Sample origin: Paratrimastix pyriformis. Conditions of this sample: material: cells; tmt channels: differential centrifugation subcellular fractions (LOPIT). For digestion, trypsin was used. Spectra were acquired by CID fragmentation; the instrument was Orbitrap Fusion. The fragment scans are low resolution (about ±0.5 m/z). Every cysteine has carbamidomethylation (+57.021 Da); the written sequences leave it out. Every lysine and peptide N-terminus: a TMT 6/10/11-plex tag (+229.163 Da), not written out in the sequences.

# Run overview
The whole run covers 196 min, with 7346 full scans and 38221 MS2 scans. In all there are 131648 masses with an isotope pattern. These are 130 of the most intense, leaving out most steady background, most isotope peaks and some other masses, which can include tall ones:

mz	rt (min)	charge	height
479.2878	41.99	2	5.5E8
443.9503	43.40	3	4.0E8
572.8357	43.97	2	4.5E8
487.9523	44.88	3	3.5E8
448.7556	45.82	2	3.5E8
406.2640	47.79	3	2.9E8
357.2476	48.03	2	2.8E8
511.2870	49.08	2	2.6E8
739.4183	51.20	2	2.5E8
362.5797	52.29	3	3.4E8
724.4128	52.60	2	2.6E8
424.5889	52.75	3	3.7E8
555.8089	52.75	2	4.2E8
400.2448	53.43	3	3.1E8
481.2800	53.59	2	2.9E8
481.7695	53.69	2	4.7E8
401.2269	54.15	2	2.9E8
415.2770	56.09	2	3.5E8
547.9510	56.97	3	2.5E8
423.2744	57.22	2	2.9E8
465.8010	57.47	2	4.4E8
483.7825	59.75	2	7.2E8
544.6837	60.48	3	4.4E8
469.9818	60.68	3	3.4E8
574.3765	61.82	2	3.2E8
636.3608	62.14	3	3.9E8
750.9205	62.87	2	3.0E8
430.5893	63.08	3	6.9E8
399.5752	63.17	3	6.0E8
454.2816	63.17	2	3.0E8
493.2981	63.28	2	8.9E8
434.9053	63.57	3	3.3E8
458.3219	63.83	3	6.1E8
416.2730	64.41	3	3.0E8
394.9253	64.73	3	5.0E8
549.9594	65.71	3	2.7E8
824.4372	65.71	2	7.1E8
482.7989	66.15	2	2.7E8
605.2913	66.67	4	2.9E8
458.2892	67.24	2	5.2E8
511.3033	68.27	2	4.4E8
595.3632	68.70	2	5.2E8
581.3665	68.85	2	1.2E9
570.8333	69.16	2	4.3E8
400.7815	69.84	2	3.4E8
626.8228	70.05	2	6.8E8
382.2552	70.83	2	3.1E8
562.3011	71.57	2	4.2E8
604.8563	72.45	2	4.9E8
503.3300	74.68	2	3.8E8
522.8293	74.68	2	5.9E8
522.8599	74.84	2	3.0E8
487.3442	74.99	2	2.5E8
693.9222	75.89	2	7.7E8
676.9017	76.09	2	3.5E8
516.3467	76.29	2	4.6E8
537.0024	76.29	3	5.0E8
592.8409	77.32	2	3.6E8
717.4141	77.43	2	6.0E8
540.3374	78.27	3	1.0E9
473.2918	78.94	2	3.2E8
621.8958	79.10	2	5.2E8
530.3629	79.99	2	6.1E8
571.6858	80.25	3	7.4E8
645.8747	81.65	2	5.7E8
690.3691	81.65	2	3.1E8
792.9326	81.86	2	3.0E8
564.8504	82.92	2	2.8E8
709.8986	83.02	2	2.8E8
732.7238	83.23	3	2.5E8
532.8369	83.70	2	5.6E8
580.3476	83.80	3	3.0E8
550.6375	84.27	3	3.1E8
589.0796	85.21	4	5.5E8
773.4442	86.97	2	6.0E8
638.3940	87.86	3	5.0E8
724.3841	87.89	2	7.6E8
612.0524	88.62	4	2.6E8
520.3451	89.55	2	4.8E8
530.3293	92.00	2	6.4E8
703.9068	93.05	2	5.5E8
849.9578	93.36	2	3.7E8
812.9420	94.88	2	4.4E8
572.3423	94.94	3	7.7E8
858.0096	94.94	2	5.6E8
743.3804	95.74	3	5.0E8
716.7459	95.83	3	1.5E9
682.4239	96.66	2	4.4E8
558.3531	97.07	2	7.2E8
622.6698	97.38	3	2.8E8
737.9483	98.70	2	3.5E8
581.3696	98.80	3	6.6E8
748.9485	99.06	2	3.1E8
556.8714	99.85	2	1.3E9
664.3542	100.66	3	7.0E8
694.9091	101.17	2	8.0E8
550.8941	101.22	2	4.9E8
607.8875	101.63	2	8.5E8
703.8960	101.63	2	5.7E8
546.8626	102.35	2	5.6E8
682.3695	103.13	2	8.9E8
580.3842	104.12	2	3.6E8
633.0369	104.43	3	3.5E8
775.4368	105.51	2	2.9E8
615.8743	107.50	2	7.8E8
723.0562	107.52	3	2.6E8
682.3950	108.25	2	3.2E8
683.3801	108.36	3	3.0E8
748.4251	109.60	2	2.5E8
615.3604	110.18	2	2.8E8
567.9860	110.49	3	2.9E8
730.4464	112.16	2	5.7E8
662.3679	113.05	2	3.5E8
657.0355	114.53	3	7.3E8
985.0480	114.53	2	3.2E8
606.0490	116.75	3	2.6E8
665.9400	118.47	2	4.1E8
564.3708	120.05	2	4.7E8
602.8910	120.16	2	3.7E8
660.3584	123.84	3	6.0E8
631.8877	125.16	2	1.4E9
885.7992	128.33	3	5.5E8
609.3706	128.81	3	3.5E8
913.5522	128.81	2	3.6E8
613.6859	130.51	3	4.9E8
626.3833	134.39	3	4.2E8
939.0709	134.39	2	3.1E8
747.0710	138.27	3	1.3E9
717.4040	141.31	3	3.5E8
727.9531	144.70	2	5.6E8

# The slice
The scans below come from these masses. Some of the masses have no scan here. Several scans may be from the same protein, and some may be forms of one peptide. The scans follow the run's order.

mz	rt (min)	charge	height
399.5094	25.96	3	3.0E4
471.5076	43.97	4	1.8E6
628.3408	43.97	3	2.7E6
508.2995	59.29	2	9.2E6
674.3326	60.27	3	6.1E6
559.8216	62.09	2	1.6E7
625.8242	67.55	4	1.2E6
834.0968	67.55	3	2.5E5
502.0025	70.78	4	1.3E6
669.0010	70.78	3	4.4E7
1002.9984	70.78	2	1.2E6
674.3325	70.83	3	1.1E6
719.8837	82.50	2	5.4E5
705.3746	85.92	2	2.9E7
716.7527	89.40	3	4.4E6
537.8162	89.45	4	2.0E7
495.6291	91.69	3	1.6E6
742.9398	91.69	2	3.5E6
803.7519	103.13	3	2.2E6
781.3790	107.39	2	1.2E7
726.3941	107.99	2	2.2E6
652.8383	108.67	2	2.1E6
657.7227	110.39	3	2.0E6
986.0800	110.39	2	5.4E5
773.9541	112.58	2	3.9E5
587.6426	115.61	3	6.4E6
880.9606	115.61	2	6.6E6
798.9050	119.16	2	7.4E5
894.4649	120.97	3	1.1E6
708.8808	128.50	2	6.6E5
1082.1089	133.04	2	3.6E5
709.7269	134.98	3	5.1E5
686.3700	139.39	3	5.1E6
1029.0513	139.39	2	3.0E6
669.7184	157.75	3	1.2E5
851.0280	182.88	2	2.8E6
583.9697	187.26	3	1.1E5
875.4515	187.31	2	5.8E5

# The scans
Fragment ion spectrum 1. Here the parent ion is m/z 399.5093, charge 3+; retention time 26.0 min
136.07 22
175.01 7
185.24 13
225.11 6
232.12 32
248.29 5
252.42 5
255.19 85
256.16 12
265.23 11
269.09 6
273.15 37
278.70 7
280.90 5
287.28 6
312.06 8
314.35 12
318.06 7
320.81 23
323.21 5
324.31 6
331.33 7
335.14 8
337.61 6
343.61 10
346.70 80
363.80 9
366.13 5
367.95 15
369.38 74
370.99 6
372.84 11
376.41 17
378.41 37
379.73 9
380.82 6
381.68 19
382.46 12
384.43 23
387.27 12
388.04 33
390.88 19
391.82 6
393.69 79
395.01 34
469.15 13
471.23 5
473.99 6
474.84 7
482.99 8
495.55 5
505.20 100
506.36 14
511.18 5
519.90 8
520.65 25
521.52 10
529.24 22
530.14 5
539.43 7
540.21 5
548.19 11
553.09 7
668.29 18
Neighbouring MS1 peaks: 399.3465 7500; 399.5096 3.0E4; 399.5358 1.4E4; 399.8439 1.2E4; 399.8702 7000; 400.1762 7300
Ranking: {"CDYCHGR": "60%"}
From: RING-type domain-containing protein (PAPYR_2627, A0ABQ8UUW8), if the peptide is right
Ion assignments: 232.12 [y2], 369.38 [y3], 185.24 [y3^2], 529.24 [y4], 265.23 [y4^2], 346.70 [y5^2], 505.20 [b2], 668.29 [b3], 393.69 [parent-H2O^3], 136.07 [Y immonium], 506.36 [b2 13C], 530.14 [y4 13C]

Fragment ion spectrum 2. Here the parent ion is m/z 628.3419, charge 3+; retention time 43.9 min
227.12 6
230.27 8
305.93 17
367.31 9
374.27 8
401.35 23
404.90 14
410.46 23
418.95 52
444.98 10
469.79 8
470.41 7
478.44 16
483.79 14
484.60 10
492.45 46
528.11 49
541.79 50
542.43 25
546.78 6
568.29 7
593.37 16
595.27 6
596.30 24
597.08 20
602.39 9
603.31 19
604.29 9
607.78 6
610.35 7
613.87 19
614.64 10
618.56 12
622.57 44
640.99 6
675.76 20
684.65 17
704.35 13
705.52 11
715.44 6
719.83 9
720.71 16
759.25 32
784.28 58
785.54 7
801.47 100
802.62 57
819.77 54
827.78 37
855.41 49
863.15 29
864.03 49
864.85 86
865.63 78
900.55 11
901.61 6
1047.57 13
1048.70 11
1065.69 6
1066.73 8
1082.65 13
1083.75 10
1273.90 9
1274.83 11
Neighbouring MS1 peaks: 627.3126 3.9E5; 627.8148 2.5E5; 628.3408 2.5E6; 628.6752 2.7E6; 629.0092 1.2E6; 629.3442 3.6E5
Ranking: {"HSRPEFVPTSAQAAR": "99%"}
From: RING-type domain-containing protein (PAPYR_2627, A0ABQ8UUW8)
Ion assignments: 603.31 [y6], 704.35 [y7], 801.47 [y8], 401.35 [y8^2], 900.55 [y9], 1047.57 [y10], 1273.90 [y12], 715.44 [y13^2], 759.25 [y14^2], 367.31 [b1], 610.35 [b3], 305.93 [b3^2], 418.95 [b5^2], 492.45 [b6^2], 1082.65 [b7], 541.79 [b7^2], 640.99 [b9^2], 684.65 [b10^2], 719.83 [b11^2], 784.28 [b12^2], 819.77 [b13^2], 546.78 [b13^3], 855.41 [b14^2], 593.37 [b3-NH3], 1065.69 [b7-NH3], 622.57 [parent-H2O^3], 604.29 [y6 13C], 802.62 [y8 13C], 901.61 [y9 13C], 1083.75 [b7 13C]

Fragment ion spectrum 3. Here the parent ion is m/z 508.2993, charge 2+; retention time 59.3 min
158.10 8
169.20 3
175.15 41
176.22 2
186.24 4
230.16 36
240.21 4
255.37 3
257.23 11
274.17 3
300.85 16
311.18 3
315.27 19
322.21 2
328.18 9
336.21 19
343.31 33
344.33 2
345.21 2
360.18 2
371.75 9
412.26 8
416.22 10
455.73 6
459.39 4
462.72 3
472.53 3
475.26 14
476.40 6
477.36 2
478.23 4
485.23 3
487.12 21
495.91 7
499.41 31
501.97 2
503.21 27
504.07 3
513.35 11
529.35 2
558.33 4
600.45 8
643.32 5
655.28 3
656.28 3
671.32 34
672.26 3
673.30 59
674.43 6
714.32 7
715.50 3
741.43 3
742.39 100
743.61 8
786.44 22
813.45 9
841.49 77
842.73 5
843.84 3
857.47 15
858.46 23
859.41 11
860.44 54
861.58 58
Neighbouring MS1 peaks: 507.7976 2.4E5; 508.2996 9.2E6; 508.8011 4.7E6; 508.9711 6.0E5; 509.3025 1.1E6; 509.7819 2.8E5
Ranking: {"LCPAAVR": "99%"}
From: RING-type domain-containing protein (PAPYR_2627, A0ABQ8UUW8)
Ion assignments: 175.15 [y1], 274.17 [y2], 345.21 [y3], 416.22 [y4], 513.35 [y5], 673.30 [y6], 343.31 [b1], 503.21 [b2], 600.45 [b3], 671.32 [b4], 742.39 [b5], 841.49 [b6], 158.10 [y1-NH3], 328.18 [y3-NH3], 655.28 [y6-H2O], 656.28 [y6-NH3], 485.23 [b2-H2O], 315.27 [a1], 475.26 [a2], 643.32 [a4], 813.45 [a6], 257.23 [y5^2 or y2-NH3], 499.41 [parent-H2O^2], 504.07 [b2 13C], 672.26 [b4 13C], 674.43 [y6 13C]

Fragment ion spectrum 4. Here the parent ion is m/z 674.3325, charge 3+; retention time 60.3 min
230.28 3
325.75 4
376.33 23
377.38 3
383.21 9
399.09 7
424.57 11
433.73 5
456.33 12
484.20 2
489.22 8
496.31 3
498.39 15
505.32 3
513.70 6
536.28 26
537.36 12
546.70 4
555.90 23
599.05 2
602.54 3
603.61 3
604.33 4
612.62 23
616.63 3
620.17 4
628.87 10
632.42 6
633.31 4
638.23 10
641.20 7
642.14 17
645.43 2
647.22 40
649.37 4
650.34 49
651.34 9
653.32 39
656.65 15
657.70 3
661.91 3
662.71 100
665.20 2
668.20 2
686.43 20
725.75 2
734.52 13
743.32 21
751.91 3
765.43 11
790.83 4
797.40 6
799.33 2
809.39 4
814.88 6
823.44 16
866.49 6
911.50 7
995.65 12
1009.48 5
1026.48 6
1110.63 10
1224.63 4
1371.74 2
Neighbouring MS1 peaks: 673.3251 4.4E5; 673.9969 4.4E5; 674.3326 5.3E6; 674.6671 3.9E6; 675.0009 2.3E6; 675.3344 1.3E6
Ranking: {"GHLLDTEDNM[Oxidation]NCK": "99%"}
From: Small nuclear ribonucleoprotein Sm D3 (PAPYR_3121, A0ABQ8UPX6)
Ion assignments: 376.33 [y1], 536.28 [y2], 650.34 [y3], 797.40 [y4], 911.50 [y5], 456.33 [y5^2], 1026.48 [y6], 513.70 [y6^2], 628.87 [y8^2], 799.33 [y11^2], 765.43 [b5], 383.21 [b5^2], 866.49 [b6], 433.73 [b6^2], 995.65 [b7], 498.39 [b7^2], 1110.63 [b8], 555.90 [b8^2], 1224.63 [b9], 612.62 [b9^2], 823.44 [b12^2], 1009.48 [y6-NH3], 489.22 [b7-H2O^2], 686.43 [y9^2 or b10^2], 734.52 [b11-H2O^2 or y10-NH3^2], 743.32 [b11^2 or y10^2], 377.38 [y1 13C], 651.34 [y3 13C]

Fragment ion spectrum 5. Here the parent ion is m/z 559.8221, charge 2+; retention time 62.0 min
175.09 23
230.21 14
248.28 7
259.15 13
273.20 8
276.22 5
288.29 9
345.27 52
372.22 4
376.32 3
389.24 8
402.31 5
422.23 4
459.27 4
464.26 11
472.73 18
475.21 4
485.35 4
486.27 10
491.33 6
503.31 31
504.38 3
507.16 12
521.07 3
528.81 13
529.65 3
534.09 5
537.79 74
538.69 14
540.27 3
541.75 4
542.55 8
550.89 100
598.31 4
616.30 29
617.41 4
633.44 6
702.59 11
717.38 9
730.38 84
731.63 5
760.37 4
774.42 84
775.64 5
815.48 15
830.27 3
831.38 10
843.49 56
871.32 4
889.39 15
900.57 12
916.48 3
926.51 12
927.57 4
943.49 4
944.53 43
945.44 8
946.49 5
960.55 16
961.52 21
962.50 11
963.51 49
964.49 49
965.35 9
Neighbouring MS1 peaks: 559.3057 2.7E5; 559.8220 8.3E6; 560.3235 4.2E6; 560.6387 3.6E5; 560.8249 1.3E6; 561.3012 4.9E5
Ranking: {"DGTLNITR": "99%"}
From: RING-type domain-containing protein (PAPYR_2627, A0ABQ8UUW8)
Ion assignments: 175.09 [y1], 276.22 [y2], 389.24 [y3], 717.38 [y6], 774.42 [y7], 345.27 [b1], 402.31 [b2], 730.38 [b5], 843.49 [b6], 944.53 [b7], 259.15 [y2-NH3], 372.22 [y3-NH3], 926.51 [b7-H2O], 475.21 [a3], 815.48 [a6], 916.48 [a7], 486.27 [y4-NH3 or b3-NH3], 503.31 [y4 or b3], 616.30 [b4 or y5], 550.89 [parent-H2O^2], 945.44 [b7 13C]

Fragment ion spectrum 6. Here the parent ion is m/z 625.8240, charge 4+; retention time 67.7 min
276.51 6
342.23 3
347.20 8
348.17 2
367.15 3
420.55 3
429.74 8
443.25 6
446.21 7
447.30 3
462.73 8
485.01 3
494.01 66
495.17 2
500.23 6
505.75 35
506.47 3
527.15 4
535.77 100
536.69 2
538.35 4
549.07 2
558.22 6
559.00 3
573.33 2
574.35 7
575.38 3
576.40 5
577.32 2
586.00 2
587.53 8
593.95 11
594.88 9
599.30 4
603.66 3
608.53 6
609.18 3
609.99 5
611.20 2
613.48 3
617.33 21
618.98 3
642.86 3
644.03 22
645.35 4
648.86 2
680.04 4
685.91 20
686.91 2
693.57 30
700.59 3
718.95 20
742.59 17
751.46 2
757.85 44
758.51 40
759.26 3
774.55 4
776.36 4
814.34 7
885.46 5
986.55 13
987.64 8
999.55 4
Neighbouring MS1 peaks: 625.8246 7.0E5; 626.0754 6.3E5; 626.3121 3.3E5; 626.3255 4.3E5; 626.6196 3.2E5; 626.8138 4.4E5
Ranking: {"GDVHNHGNILVEPDEAQVATR": "98%"}
From: Parp8 protein (PAPYR_2539, A0ABQ8UPK0)
Ion assignments: 347.20 [y3], 446.21 [y4], 574.35 [y5], 645.35 [y6], 774.55 [y7], 986.55 [y9], 494.01 [y9^2], 587.53 [b9^2], 644.03 [b10^2], 693.57 [b11^2], 757.85 [b12^2], 505.75 [b12^3], 685.91 [b17^3], 718.95 [b18^3], 742.59 [b19^3], 447.30 [y4 13C], 575.38 [y5 13C], 987.64 [y9 13C]

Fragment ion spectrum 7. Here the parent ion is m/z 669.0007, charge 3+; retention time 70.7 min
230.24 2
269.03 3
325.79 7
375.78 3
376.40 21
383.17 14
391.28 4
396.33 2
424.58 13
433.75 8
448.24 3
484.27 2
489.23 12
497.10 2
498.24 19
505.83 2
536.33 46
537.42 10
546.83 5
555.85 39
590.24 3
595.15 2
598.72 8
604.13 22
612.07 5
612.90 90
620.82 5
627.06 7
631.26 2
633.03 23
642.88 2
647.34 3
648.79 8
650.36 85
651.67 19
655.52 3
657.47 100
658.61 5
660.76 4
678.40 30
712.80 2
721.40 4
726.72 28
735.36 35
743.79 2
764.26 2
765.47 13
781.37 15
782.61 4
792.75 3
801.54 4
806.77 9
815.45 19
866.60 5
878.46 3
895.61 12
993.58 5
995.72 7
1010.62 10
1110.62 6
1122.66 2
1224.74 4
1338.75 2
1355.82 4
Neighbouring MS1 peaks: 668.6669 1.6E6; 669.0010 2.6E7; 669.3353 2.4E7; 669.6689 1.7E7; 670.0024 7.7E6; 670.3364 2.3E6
Relative to scan 4, the neutral mass is about 16.00 Da lighter. Recurring here: that scan's b7^2, b8, b8^2, b9, b9^2, y1, y2 and y3. Moved by the same mass, divided by the ion's charge: that scan's b12^2 to 815.45, y4 to 781.37, y5 to 895.61, y5^2 to 448.24, y6 to 1010.62.
Ranking: {"GHLLDTEDNMNCK": "99%"}
From: Small nuclear ribonucleoprotein Sm D3 (PAPYR_3121, A0ABQ8UPX6)
Ion assignments: 376.40 [y1], 536.33 [y2], 650.36 [y3], 781.37 [y4], 391.28 [y4^2], 895.61 [y5], 448.24 [y5^2], 1010.62 [y6], 505.83 [y6^2], 620.82 [y8^2], 765.47 [b5], 383.17 [b5^2], 866.60 [b6], 433.75 [b6^2], 995.72 [b7], 498.24 [b7^2], 1110.62 [b8], 555.85 [b8^2], 1224.74 [b9], 612.90 [b9^2], 815.45 [b12^2], 878.46 [y5-NH3], 489.23 [b7-H2O^2], 546.83 [b8-H2O^2], 604.13 [b9-H2O^2], 396.33 [a2], 424.58 [b2 or b6-H2O^2], 678.40 [y9^2 or b10^2], 806.77 [b12-H2O^2 or b12-NH3^2]

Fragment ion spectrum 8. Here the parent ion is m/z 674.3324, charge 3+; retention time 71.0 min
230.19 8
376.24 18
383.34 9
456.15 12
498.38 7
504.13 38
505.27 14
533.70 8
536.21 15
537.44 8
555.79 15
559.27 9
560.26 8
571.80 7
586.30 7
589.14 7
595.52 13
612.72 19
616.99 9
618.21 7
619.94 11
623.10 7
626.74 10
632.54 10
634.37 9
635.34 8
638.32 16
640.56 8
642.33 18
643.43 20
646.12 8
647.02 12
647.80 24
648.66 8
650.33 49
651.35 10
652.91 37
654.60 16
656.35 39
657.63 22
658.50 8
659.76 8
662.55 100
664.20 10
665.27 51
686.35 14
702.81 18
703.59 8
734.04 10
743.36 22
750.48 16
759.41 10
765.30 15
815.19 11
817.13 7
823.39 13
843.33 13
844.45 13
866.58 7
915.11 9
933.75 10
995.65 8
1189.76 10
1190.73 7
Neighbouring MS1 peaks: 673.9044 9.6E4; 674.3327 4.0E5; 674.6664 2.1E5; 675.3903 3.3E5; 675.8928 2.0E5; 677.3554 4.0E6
Same precursor as scan 4, but 11 min later. The peaks in common include that scan's b6, b7^2, b8^2, b9^2, b12^2, y1, y2 and y5^2.
Ranking: {"GHLLDTEDNM[Oxidation]NCK": "99%"}
From: Small nuclear ribonucleoprotein Sm D3 (PAPYR_3121, A0ABQ8UPX6)
Ion assignments: 376.24 [y1], 536.21 [y2], 456.15 [y5^2], 765.30 [b5], 383.34 [b5^2], 866.58 [b6], 498.38 [b7^2], 555.79 [b8^2], 612.72 [b9^2], 823.39 [b12^2], 650.33 [b4 or y3], 686.35 [y9^2 or b10^2]

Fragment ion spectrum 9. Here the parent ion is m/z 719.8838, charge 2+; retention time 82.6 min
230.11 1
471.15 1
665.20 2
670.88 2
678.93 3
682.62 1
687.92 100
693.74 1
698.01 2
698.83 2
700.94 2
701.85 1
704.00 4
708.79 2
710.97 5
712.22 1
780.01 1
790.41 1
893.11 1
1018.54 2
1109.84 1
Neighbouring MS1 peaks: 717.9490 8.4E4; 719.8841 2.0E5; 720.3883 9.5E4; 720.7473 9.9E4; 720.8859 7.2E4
Ranking: {"TTLNMVEVM[Oxidation]R": "90%"}
From: RING-type domain-containing protein (PAPYR_2627, A0ABQ8UUW8)
Ion assignments: 790.41 [b5], 1018.54 [b7], 710.97 [parent-H2O^2]

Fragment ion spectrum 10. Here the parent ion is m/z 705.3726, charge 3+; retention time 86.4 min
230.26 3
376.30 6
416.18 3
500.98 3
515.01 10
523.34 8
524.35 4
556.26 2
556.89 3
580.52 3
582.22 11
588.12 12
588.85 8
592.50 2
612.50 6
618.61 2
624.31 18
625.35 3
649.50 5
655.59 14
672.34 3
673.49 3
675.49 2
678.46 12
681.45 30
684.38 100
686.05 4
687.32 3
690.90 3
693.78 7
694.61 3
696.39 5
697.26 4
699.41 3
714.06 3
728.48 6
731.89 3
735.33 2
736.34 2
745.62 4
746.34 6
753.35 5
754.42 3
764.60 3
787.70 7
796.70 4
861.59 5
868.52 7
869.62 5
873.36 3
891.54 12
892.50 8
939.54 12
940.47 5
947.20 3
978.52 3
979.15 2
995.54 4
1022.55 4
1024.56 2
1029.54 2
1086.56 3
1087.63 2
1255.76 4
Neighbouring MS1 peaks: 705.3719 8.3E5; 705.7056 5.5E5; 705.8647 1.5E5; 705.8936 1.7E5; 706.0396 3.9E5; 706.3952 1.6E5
Ranking: {"TNLGIYHM[Oxidation]ADETFK": "99%"}
From: Trafficking protein particle complex subunit 8 (PAPYR_5739, A0ABQ8UJE2)
Ion assignments: 376.30 [y1], 523.34 [y2], 868.52 [y5], 939.54 [y6], 1086.56 [y7], 612.50 [y8^2], 693.78 [y9^2], 728.48 [b5], 891.54 [b6], 515.01 [b7^2], 588.12 [b8^2], 681.45 [b10^2], 624.31 [y3 or b9^2], 524.35 [y2 13C], 869.62 [y5 13C], 940.47 [y6 13C], 1087.63 [y7 13C]

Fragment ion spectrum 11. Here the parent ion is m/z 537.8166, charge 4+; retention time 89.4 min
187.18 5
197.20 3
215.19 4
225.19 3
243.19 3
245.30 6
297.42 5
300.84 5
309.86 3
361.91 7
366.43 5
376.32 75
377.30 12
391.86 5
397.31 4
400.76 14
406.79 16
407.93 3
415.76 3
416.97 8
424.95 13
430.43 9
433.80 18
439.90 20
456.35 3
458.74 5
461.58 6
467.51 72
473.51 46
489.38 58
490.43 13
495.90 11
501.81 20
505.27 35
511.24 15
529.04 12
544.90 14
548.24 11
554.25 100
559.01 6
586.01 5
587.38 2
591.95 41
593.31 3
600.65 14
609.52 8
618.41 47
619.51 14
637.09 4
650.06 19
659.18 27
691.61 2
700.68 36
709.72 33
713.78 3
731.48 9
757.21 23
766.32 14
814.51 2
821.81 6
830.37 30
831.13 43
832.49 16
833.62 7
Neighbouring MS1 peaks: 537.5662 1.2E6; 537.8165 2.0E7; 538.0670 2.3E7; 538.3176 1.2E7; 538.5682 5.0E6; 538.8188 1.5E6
Ranking: {"LLHEAEGHTVTIELK": "99%"}
From: Small nuclear ribonucleoprotein Sm D3 (PAPYR_3121, A0ABQ8UPX6)
Ion assignments: 376.32 [y1], 489.38 [y2], 618.41 [y3], 731.48 [y4], 832.49 [y5], 456.35 [b2], 593.31 [b3], 609.52 [b9^2], 406.79 [b9^3], 659.18 [b10^2], 439.90 [b10^3], 709.72 [b11^2], 473.51 [b11^3], 766.32 [b12^2], 511.24 [b12^3], 830.37 [b13^2], 554.25 [b13^3], 591.95 [b14^3], 814.51 [y5-H2O], 650.06 [b10-H2O^2], 700.68 [b11-H2O^2], 757.21 [b12-H2O^2], 377.30 [y1 13C], 619.51 [y3 13C], 833.62 [y5 13C]

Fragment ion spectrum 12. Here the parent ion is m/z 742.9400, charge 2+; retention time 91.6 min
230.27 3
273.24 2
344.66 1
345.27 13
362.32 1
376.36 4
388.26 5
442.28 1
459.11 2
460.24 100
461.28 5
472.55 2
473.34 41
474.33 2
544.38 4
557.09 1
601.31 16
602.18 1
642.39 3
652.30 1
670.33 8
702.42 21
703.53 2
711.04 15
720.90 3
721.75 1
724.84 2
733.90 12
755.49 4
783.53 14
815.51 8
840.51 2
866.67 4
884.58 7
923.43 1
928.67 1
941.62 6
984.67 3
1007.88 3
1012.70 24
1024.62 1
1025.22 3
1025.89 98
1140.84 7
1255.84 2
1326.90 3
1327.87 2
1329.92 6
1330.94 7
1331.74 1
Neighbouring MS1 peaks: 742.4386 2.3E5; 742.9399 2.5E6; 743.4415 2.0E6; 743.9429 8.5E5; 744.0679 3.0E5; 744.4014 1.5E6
Ranking: {"DDPLLTGAPK": "99%"}
From: RING-type domain-containing protein (PAPYR_2627, A0ABQ8UUW8)
Ion assignments: 376.36 [y1], 473.34 [y2], 544.38 [y3], 601.31 [y4], 702.42 [y5], 815.51 [y6], 1025.89 [y8], 1140.84 [y9], 345.27 [b1], 460.24 [b2], 670.33 [b4], 783.53 [b5], 884.58 [b6], 941.62 [b7], 1012.70 [b8], 1007.88 [y8-H2O], 442.28 [b2-H2O], 866.67 [b6-H2O], 642.39 [a4], 755.49 [a5], 984.67 [a8], 733.90 [parent-H2O^2], 461.28 [b2 13C], 474.33 [y2 13C], 602.18 [y4 13C], 703.53 [y5 13C]

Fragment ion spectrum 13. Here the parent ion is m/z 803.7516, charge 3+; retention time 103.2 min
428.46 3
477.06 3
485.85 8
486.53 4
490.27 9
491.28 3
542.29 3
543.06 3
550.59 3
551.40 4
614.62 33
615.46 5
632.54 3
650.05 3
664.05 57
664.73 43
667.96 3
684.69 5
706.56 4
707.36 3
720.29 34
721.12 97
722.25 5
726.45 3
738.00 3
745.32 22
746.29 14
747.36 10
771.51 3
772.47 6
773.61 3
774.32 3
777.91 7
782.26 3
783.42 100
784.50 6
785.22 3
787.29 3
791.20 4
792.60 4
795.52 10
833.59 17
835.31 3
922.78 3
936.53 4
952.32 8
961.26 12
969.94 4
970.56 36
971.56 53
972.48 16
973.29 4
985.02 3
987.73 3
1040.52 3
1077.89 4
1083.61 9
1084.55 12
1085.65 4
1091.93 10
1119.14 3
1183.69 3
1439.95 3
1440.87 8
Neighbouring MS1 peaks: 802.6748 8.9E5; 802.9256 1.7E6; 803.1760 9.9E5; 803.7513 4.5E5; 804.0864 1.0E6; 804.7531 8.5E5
Ranking: {"IHSGACMLQVLPQPGTPMSR": "90%"}
From: RING-type domain-containing protein (PAPYR_2627, A0ABQ8UUW8)
Ion assignments: 490.27 [y4], 745.32 [y7], 970.56 [y9], 485.85 [y9^2], 1083.61 [y10], 542.29 [y10^2], 777.91 [y14^2], 614.62 [b9^2], 664.05 [b10^2], 1439.95 [b11], 720.29 [b11^2], 491.28 [y4 13C]

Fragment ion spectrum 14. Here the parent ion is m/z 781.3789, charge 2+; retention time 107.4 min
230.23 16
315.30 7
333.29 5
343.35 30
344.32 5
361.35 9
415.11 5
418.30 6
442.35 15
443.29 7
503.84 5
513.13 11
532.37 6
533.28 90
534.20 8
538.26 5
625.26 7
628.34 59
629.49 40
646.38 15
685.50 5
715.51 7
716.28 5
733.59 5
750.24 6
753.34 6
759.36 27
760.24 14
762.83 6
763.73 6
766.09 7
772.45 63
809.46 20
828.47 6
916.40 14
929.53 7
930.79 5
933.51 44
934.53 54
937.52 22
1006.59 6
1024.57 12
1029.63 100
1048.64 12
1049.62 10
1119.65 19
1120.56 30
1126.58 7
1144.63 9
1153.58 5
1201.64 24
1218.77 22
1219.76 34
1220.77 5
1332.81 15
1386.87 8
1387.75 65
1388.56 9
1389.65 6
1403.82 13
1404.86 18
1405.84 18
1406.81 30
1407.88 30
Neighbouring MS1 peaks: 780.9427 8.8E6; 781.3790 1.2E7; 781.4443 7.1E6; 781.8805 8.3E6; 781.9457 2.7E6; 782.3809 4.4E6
Ranking: {"MGDLYQSFTDR": "99%"}
From: RING-type domain-containing protein (PAPYR_2627, A0ABQ8UUW8)
Ion assignments: 538.26 [y4], 625.26 [y5], 753.34 [y6], 916.40 [y7], 1029.63 [y8], 1144.63 [y9], 1201.64 [y10], 361.35 [b1], 418.30 [b2], 533.28 [b3], 646.38 [b4], 809.46 [b5], 937.52 [b6], 1024.57 [b7], 1387.75 [b10], 1126.58 [y9-H2O], 628.34 [b4-H2O], 1006.59 [b7-H2O], 1153.58 [b8-H2O], 333.29 [a1], 772.45 [parent-H2O^2], 534.20 [b3 13C], 1388.56 [b10 13C]

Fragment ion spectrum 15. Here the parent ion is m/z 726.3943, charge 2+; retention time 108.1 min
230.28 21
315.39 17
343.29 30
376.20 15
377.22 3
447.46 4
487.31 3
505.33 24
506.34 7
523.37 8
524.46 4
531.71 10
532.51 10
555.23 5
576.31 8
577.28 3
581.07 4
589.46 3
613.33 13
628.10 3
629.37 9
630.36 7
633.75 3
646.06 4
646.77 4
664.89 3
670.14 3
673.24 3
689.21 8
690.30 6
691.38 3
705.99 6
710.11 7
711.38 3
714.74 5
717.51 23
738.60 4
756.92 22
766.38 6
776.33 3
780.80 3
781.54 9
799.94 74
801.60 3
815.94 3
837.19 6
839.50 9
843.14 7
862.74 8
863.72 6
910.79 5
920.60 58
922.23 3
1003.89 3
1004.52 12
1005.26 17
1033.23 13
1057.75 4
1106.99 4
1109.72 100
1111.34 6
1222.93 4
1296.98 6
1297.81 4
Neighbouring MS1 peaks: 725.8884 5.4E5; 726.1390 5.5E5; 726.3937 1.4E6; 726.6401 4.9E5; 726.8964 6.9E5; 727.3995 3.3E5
Ranking: {"IPNVGEAFYGR": "35%"}
From: RING-type domain-containing protein (PAPYR_2627, A0ABQ8UUW8), if the peptide is right
Ion assignments: 613.33 [y5], 1109.72 [y10], 343.29 [b1], 839.50 [b6], 1057.75 [b8], 315.39 [a1], 717.51 [parent-H2O^2]

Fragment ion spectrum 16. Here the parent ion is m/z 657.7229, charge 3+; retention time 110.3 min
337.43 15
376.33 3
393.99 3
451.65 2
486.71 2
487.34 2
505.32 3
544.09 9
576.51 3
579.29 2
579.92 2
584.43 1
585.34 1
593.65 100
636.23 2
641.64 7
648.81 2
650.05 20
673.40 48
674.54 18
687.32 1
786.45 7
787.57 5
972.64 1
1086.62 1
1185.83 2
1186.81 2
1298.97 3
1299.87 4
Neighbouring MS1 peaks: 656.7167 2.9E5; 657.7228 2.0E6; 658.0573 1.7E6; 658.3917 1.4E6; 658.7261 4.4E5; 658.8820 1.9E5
Ranking: {"VQTETLANVIPAEK": "99%"}
From: Methyltransferase FkbM domain-containing protein (PAPYR_5909, A0ABQ8ULJ6)
Ion assignments: 376.33 [y1], 505.32 [y2], 576.51 [y3], 673.40 [y4], 337.43 [y4^2], 786.45 [y5], 393.99 [y5^2], 972.64 [b7], 486.71 [b7^2], 1086.62 [b8], 544.09 [b8^2], 1185.83 [b9], 593.65 [b9^2], 1298.97 [b10], 650.05 [b10^2], 674.54 [y4 13C]

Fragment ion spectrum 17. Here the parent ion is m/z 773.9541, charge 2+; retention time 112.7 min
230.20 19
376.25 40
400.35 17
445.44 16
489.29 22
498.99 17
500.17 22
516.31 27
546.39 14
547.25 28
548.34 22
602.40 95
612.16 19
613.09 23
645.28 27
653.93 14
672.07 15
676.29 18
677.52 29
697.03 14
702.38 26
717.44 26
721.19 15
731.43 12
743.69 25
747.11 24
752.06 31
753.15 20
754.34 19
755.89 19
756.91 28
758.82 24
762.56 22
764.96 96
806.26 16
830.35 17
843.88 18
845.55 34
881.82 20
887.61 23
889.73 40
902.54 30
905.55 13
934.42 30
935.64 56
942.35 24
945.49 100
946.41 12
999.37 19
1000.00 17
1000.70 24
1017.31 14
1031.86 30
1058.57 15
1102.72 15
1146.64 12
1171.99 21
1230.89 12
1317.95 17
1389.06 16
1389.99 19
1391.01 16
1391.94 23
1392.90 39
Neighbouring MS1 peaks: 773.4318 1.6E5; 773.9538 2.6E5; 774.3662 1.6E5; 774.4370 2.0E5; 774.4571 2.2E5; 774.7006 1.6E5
Ranking: {"SQAWQDLLK": "99%"}
From: RING-type domain-containing protein (PAPYR_2627, A0ABQ8UUW8)
Ion assignments: 376.25 [y1], 489.29 [y2], 602.40 [y3], 717.44 [y4], 845.55 [y5], 1031.86 [y6], 1102.72 [y7], 516.31 [b3], 702.38 [b4], 830.35 [b5], 945.49 [b6], 1058.57 [b7], 764.96 [parent-H2O^2], 946.41 [b6 13C]

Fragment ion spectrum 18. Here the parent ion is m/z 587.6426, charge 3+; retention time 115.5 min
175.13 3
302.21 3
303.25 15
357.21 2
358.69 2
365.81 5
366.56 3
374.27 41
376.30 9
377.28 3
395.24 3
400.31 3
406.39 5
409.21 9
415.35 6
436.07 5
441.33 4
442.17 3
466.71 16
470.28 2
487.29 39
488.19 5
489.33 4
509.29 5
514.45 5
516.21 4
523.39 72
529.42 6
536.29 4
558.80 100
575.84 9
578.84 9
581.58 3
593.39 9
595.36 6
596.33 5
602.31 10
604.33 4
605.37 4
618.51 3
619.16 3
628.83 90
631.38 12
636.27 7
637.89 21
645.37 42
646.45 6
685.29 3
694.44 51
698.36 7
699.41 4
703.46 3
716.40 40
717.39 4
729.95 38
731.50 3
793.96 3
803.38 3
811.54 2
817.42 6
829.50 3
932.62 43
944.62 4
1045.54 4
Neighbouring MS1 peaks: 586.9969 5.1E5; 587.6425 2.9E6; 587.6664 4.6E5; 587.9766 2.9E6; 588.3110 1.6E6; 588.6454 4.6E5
Ranking: {"SAQDWDIASALAQR": "99%"}
From: RING-type domain-containing protein (PAPYR_2627, A0ABQ8UUW8)
Ion assignments: 175.13 [y1], 303.25 [y2], 374.27 [y3], 487.29 [y4], 645.37 [y6], 716.40 [y7], 829.50 [y8], 415.35 [y8^2], 944.62 [y9], 516.21 [b3], 631.38 [b4], 817.42 [b5], 409.21 [b5^2], 932.62 [b6], 466.71 [b6^2], 1045.54 [b7], 523.39 [b7^2], 558.80 [b8^2], 602.31 [b9^2], 637.89 [b10^2], 694.44 [b11^2], 729.95 [b12^2], 793.96 [b13^2], 357.21 [y3-NH3], 470.28 [y4-NH3], 593.39 [b9-H2O^2], 628.83 [b10-H2O^2], 488.19 [y4 13C], 646.45 [y6 13C], 717.39 [y7 13C]

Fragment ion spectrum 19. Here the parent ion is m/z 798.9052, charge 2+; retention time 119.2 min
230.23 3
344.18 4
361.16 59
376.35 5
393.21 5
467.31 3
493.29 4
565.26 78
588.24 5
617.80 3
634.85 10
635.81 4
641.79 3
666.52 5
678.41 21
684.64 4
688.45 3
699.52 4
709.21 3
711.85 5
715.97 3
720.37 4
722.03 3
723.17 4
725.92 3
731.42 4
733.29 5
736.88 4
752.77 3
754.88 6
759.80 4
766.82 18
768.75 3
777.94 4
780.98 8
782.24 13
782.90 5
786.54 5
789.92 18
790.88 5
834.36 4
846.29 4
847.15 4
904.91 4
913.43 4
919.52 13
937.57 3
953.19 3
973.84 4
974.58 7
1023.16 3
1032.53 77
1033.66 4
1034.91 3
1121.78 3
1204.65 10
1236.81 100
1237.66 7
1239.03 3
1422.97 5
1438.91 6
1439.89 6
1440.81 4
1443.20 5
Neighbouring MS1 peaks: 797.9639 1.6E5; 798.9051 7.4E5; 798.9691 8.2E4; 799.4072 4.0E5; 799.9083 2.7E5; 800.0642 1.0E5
Ranking: {"YGDLPAQFDWR": "99%"}
From: Dipeptidyl peptidase 1 (PAPYR_3693, A0ABQ8UM83)
Ion assignments: 361.16 [y2], 376.35 [y5^2], 919.52 [y7], 1032.53 [y8], 1204.65 [y10], 393.21 [b1], 565.26 [b3], 678.41 [b4], 974.58 [b7], 1236.81 [b9], 344.18 [y2-NH3], 733.29 [y5-H2O], 789.92 [parent-H2O^2], 1033.66 [y8 13C], 1237.66 [b9 13C]

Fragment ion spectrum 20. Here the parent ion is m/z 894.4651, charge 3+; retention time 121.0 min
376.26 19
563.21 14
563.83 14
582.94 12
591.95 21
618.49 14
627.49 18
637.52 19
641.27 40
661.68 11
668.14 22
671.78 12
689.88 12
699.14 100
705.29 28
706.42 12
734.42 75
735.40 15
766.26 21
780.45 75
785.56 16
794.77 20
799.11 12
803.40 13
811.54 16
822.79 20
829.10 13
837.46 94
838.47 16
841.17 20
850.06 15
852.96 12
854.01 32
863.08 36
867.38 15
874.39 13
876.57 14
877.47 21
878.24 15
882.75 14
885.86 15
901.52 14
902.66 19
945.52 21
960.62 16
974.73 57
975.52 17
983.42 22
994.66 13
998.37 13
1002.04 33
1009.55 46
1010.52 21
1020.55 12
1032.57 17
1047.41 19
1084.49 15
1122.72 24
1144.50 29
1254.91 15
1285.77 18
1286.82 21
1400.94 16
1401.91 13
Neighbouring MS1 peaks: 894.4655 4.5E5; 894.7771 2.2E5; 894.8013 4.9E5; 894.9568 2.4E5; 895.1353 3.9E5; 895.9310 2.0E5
Ranking: {"FQLSPVHSGVDYLDCPNFK": "99%"}
From: Dipeptidyl peptidase 1 (PAPYR_3693, A0ABQ8UM83)
Ion assignments: 376.26 [y1], 637.52 [y3], 734.42 [y4], 1009.55 [y6], 1122.72 [y7], 1285.77 [y8], 822.79 [y12^2], 627.49 [y14^3], 1032.57 [y16^2], 618.49 [b3], 705.29 [b4], 901.52 [b6], 591.95 [b9^2], 641.27 [b10^2], 699.14 [b11^2], 780.45 [b12^2], 974.73 [b15^2], 876.57 [y5-H2O], 877.47 [y5-NH3], 1020.55 [b7-H2O], 582.94 [b9-H2O^2], 706.42 [b4 13C], 735.40 [y4 13C], 1010.52 [y6 13C]

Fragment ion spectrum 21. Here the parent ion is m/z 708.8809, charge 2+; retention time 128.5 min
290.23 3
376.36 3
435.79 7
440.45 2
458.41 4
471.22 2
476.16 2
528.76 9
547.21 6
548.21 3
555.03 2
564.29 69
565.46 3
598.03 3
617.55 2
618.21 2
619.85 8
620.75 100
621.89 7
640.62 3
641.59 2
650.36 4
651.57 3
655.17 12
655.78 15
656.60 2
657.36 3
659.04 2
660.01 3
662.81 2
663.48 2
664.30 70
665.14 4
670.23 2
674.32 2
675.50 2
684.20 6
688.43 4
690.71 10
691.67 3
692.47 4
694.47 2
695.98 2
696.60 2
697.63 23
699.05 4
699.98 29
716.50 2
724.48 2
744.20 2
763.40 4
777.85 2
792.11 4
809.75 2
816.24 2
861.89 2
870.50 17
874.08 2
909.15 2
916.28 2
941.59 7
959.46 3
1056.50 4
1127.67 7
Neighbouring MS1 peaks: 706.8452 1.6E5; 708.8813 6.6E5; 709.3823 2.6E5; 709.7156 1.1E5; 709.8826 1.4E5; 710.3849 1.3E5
Ranking: {"DLNQGIADALSA": "90%"}
From: RING-type domain-containing protein (PAPYR_2627, A0ABQ8UUW8)
Ion assignments: 290.23 [y3], 476.16 [y5], 547.21 [y6], 959.46 [y10], 870.50 [b6], 1056.50 [b8], 1127.67 [b9], 699.98 [parent-H2O^2], 548.21 [y6 13C]

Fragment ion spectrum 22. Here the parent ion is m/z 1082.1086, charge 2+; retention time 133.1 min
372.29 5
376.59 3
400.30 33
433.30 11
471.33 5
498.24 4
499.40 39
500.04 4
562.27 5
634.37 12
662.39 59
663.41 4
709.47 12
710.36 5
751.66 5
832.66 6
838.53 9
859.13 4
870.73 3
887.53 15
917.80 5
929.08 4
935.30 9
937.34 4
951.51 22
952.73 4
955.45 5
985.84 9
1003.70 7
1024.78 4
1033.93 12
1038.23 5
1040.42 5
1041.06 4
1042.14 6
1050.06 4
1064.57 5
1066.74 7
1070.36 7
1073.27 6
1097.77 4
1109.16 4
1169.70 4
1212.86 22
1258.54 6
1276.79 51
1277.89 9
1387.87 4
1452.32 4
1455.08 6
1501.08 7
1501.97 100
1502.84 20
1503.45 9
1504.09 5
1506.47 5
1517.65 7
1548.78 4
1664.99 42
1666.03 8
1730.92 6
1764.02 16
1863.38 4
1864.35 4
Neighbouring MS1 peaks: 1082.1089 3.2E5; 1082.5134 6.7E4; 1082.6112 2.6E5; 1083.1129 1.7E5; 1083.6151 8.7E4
Ranking: {"AVVYPQPLDIEFEGK": "99%"}
From: RING-type domain-containing protein (PAPYR_2627, A0ABQ8UUW8)
Ion assignments: 376.59 [y1], 433.30 [y2], 562.27 [y3], 709.47 [y4], 838.53 [y5], 951.51 [y6], 1066.74 [y7], 1276.79 [y9], 1501.97 [y11], 751.66 [y11^2], 1664.99 [y12], 1764.02 [y13], 400.30 [b2], 499.40 [b3], 662.39 [b4], 887.53 [b6], 1097.77 [b8], 1212.86 [b9], 1455.08 [b11], 1730.92 [b13], 1387.87 [y10-NH3], 870.73 [b6-NH3], 372.29 [a2], 471.33 [a3], 634.37 [a4], 1073.27 [parent-H2O^2], 663.41 [b4 13C], 710.36 [y4 13C], 1277.89 [y9 13C], 1502.84 [y11 13C], 1666.03 [y12 13C]

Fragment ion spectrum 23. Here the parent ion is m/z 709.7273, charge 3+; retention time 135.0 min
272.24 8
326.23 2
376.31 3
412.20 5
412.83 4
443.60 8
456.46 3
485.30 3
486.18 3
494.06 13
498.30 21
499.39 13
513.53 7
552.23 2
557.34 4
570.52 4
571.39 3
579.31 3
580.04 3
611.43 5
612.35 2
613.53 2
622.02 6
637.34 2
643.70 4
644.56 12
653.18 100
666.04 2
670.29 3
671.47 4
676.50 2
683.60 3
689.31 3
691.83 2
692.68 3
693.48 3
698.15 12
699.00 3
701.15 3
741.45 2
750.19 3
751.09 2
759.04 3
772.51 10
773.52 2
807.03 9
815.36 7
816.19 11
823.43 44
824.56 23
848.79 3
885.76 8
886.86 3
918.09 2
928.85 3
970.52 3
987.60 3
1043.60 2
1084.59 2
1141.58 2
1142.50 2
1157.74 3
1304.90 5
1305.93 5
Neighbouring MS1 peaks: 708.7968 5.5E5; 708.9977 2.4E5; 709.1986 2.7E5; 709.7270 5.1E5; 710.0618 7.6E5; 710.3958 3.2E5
Ranking: {"IITSQLTGNFPDLPEPR": "99%"}
From: RING-type domain-containing protein (PAPYR_2627, A0ABQ8UUW8)
Ion assignments: 272.24 [y2], 498.30 [y4], 611.43 [y5], 823.43 [y7], 970.52 [y8], 1084.59 [y9], 1141.58 [y10], 622.02 [y11^2], 456.46 [b2], 557.34 [b3], 644.56 [b4], 772.51 [b5], 885.76 [b6], 494.06 [b7^2], 1043.60 [b8], 1157.74 [b9], 1304.90 [b10], 653.18 [b10^2], 759.04 [b12^2], 612.35 [y5 13C], 773.52 [b5 13C], 824.56 [y7 13C], 886.86 [b6 13C], 1305.93 [b10 13C]

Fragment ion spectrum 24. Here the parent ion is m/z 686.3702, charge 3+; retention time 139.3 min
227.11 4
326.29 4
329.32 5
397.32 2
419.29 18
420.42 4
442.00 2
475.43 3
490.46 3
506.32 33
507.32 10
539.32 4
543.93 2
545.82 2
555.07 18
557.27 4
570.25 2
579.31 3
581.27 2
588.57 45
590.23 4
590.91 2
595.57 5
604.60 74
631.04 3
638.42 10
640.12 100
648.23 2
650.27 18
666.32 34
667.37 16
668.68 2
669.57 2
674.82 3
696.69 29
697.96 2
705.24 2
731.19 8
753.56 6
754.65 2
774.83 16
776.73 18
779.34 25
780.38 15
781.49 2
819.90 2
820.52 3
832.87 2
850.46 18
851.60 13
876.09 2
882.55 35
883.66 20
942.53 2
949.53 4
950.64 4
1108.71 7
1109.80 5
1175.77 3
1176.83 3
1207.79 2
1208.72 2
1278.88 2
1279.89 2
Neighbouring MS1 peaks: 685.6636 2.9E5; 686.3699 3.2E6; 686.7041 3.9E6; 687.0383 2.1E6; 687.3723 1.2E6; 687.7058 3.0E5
Ranking: {"VPLVDEPEVALCSPFR": "99%"}
From: RING-type domain-containing protein (PAPYR_2627, A0ABQ8UUW8)
Ion assignments: 419.29 [y3], 506.32 [y4], 666.32 [y5], 779.34 [y6], 850.46 [y7], 949.53 [y8], 475.43 [y8^2], 1175.77 [y10], 588.57 [y10^2], 329.32 [b1], 539.32 [b3], 638.42 [b4], 753.56 [b5], 882.55 [b6], 1108.71 [b8], 555.07 [b8^2], 1207.79 [b9], 604.60 [b9^2], 640.12 [b10^2], 696.69 [b11^2], 776.73 [b12^2], 819.90 [b13^2], 579.31 [y10-H2O^2], 595.57 [b9-H2O^2], 631.04 [b10-H2O^2], 420.42 [y3 13C], 507.32 [y4 13C], 667.37 [y5 13C], 754.65 [b5 13C], 780.38 [y6 13C], 883.66 [b6 13C], 1109.80 [b8 13C], 1176.83 [y10 13C], 1208.72 [b9 13C]

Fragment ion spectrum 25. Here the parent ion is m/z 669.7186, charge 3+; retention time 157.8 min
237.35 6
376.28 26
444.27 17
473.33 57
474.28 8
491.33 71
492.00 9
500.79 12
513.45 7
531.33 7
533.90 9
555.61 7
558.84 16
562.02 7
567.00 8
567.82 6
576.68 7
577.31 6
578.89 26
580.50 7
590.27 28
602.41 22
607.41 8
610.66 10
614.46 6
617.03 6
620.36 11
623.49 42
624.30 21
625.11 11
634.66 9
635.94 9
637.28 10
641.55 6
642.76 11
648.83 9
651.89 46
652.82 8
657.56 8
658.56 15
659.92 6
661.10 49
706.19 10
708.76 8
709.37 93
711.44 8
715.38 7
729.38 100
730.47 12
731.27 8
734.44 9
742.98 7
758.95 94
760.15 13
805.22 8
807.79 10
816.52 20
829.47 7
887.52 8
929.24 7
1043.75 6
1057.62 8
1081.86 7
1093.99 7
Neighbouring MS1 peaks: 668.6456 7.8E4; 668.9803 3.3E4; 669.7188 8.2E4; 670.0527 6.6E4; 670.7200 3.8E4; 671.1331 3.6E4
Ranking: {"SMLNLVSCLVAVDK": "98%"}
From: Uncharacterized protein (PAPYR_8397, A0ABQ8UAM5)
Ion assignments: 376.28 [y1], 491.33 [y2], 590.27 [y3], 661.10 [y4], 610.66 [y9^2], 887.52 [b6], 709.37 [b11^2], 758.95 [b12^2], 816.52 [b13^2], 558.84 [b8-H2O^2]

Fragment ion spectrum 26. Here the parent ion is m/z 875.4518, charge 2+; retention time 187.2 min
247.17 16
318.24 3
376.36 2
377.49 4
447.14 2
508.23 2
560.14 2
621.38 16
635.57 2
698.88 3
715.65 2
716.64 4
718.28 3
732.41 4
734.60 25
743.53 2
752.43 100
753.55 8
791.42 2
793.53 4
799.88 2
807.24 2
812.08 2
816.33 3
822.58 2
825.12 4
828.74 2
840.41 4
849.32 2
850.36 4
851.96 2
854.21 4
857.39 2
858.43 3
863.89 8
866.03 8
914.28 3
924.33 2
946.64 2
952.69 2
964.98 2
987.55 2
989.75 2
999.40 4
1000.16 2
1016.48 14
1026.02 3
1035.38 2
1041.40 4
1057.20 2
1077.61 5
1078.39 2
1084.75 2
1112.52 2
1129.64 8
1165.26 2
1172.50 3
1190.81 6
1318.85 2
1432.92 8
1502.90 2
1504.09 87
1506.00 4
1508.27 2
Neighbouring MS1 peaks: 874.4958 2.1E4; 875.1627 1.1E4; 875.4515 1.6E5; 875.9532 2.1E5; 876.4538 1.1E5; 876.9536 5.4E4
Ranking: {"FMILPDMLQNAPM": "99%"}
From: Small nuclear ribonucleoprotein Sm D3 (PAPYR_3121, A0ABQ8UPX6)
Ion assignments: 247.17 [y2], 318.24 [y3], 560.14 [y5], 1016.48 [y9], 1129.64 [y10], 377.49 [b1], 621.38 [b3], 734.60 [b4], 946.64 [b6], 1077.61 [b7], 1190.81 [b8], 1318.85 [b9], 1432.92 [b10], 1504.09 [b11], 999.40 [y9-NH3], 1112.52 [y10-NH3], 716.64 [b4-H2O]

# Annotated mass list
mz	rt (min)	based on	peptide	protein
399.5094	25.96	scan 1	CDYCHGR (uncertain)	RING-type domain-containing protein (A0ABQ8UUW8), if the peptide is right
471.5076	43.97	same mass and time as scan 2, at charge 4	HSRPEFVPTSAQAAR	RING-type domain-containing protein (A0ABQ8UUW8)
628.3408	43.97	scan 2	HSRPEFVPTSAQAAR	RING-type domain-containing protein (A0ABQ8UUW8)
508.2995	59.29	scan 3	LCPAAVR	RING-type domain-containing protein (A0ABQ8UUW8)
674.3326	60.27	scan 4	GHLLDTEDNM[Oxidation]NCK	Small nuclear ribonucleoprotein Sm D3 (A0ABQ8UPX6)
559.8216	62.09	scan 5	DGTLNITR	RING-type domain-containing protein (A0ABQ8UUW8)
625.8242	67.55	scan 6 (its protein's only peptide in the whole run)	GDVHNHGNILVEPDEAQVATR	Parp8 protein (A0ABQ8UPK0) (rests on one peptide)
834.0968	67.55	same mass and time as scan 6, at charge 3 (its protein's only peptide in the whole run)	GDVHNHGNILVEPDEAQVATR	Parp8 protein (A0ABQ8UPK0) (rests on one peptide)
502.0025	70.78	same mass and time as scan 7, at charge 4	GHLLDTEDNMNCK	Small nuclear ribonucleoprotein Sm D3 (A0ABQ8UPX6)
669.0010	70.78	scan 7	GHLLDTEDNMNCK	Small nuclear ribonucleoprotein Sm D3 (A0ABQ8UPX6)
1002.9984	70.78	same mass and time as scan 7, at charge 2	GHLLDTEDNMNCK	Small nuclear ribonucleoprotein Sm D3 (A0ABQ8UPX6)
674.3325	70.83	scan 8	GHLLDTEDNM[Oxidation]NCK	Small nuclear ribonucleoprotein Sm D3 (A0ABQ8UPX6)
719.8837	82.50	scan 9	TTLNMVEVM[Oxidation]R	RING-type domain-containing protein (A0ABQ8UUW8)
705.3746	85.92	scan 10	TNLGIYHM[Oxidation]ADETFK	Trafficking protein particle complex subunit 8 (A0ABQ8UJE2)
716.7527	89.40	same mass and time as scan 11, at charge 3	LLHEAEGHTVTIELK	Small nuclear ribonucleoprotein Sm D3 (A0ABQ8UPX6)
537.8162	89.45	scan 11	LLHEAEGHTVTIELK	Small nuclear ribonucleoprotein Sm D3 (A0ABQ8UPX6)
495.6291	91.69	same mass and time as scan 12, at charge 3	DDPLLTGAPK	RING-type domain-containing protein (A0ABQ8UUW8)
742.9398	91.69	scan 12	DDPLLTGAPK	RING-type domain-containing protein (A0ABQ8UUW8)
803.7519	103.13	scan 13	IHSGACMLQVLPQPGTPMSR	RING-type domain-containing protein (A0ABQ8UUW8)
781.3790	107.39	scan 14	MGDLYQSFTDR	RING-type domain-containing protein (A0ABQ8UUW8)
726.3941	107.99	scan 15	IPNVGEAFYGR (only a guess)	RING-type domain-containing protein (A0ABQ8UUW8), if the peptide is right
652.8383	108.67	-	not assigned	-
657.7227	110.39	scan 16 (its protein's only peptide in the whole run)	VQTETLANVIPAEK	Methyltransferase FkbM domain-containing protein (A0ABQ8ULJ6) (rests on one peptide)
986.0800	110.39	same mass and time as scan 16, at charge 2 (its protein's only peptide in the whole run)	VQTETLANVIPAEK	Methyltransferase FkbM domain-containing protein (A0ABQ8ULJ6) (rests on one peptide)
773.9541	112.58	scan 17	SQAWQDLLK	RING-type domain-containing protein (A0ABQ8UUW8)
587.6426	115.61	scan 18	SAQDWDIASALAQR	RING-type domain-containing protein (A0ABQ8UUW8)
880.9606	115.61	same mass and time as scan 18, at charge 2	SAQDWDIASALAQR	RING-type domain-containing protein (A0ABQ8UUW8)
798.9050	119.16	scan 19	YGDLPAQFDWR	Dipeptidyl peptidase 1 (A0ABQ8UM83)
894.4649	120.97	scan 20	FQLSPVHSGVDYLDCPNFK	Dipeptidyl peptidase 1 (A0ABQ8UM83)
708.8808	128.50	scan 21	DLNQGIADALSA	RING-type domain-containing protein (A0ABQ8UUW8)
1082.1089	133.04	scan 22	AVVYPQPLDIEFEGK	RING-type domain-containing protein (A0ABQ8UUW8)
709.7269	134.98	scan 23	IITSQLTGNFPDLPEPR	RING-type domain-containing protein (A0ABQ8UUW8)
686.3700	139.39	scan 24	VPLVDEPEVALCSPFR	RING-type domain-containing protein (A0ABQ8UUW8)
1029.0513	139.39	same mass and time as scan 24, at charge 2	VPLVDEPEVALCSPFR	RING-type domain-containing protein (A0ABQ8UUW8)
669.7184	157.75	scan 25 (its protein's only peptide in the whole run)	SMLNLVSCLVAVDK	Uncharacterized protein (A0ABQ8UAM5) (rests on one peptide)
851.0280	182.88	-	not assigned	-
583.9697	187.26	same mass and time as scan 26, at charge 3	FMILPDMLQNAPM	Small nuclear ribonucleoprotein Sm D3 (A0ABQ8UPX6)
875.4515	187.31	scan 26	FMILPDMLQNAPM	Small nuclear ribonucleoprotein Sm D3 (A0ABQ8UPX6)

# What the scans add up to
- Scans 2, 3, 5, 9, 12, 13, 14, 17, 18, 21, 22, 23 and 24: 13 peptides of RING-type domain-containing protein (PAPYR_2627, A0ABQ8UUW8). These scans cover residues 51-65, 374-383, 625-639, 663-678, 766-779, 861-872, 904-923, 935-942, 958-967, 1151-1167, 1333-1343, 1477-1485 and 1647-1653 of its 2011 residues. Scans 1 and 15 may belong here too.
- Scans 4, 7, 8, 11 and 26: 3 peptides of Small nuclear ribonucleoprotein Sm D3 (PAPYR_3121, A0ABQ8UPX6). These scans cover residues 9-23, 30-42 and 70-82 of its 128 residues.
- Scans 19 and 20: 2 peptides of Dipeptidyl peptidase 1 (PAPYR_3693, A0ABQ8UM83). These scans cover residues 33-51 and 243-253 of its 641 residues.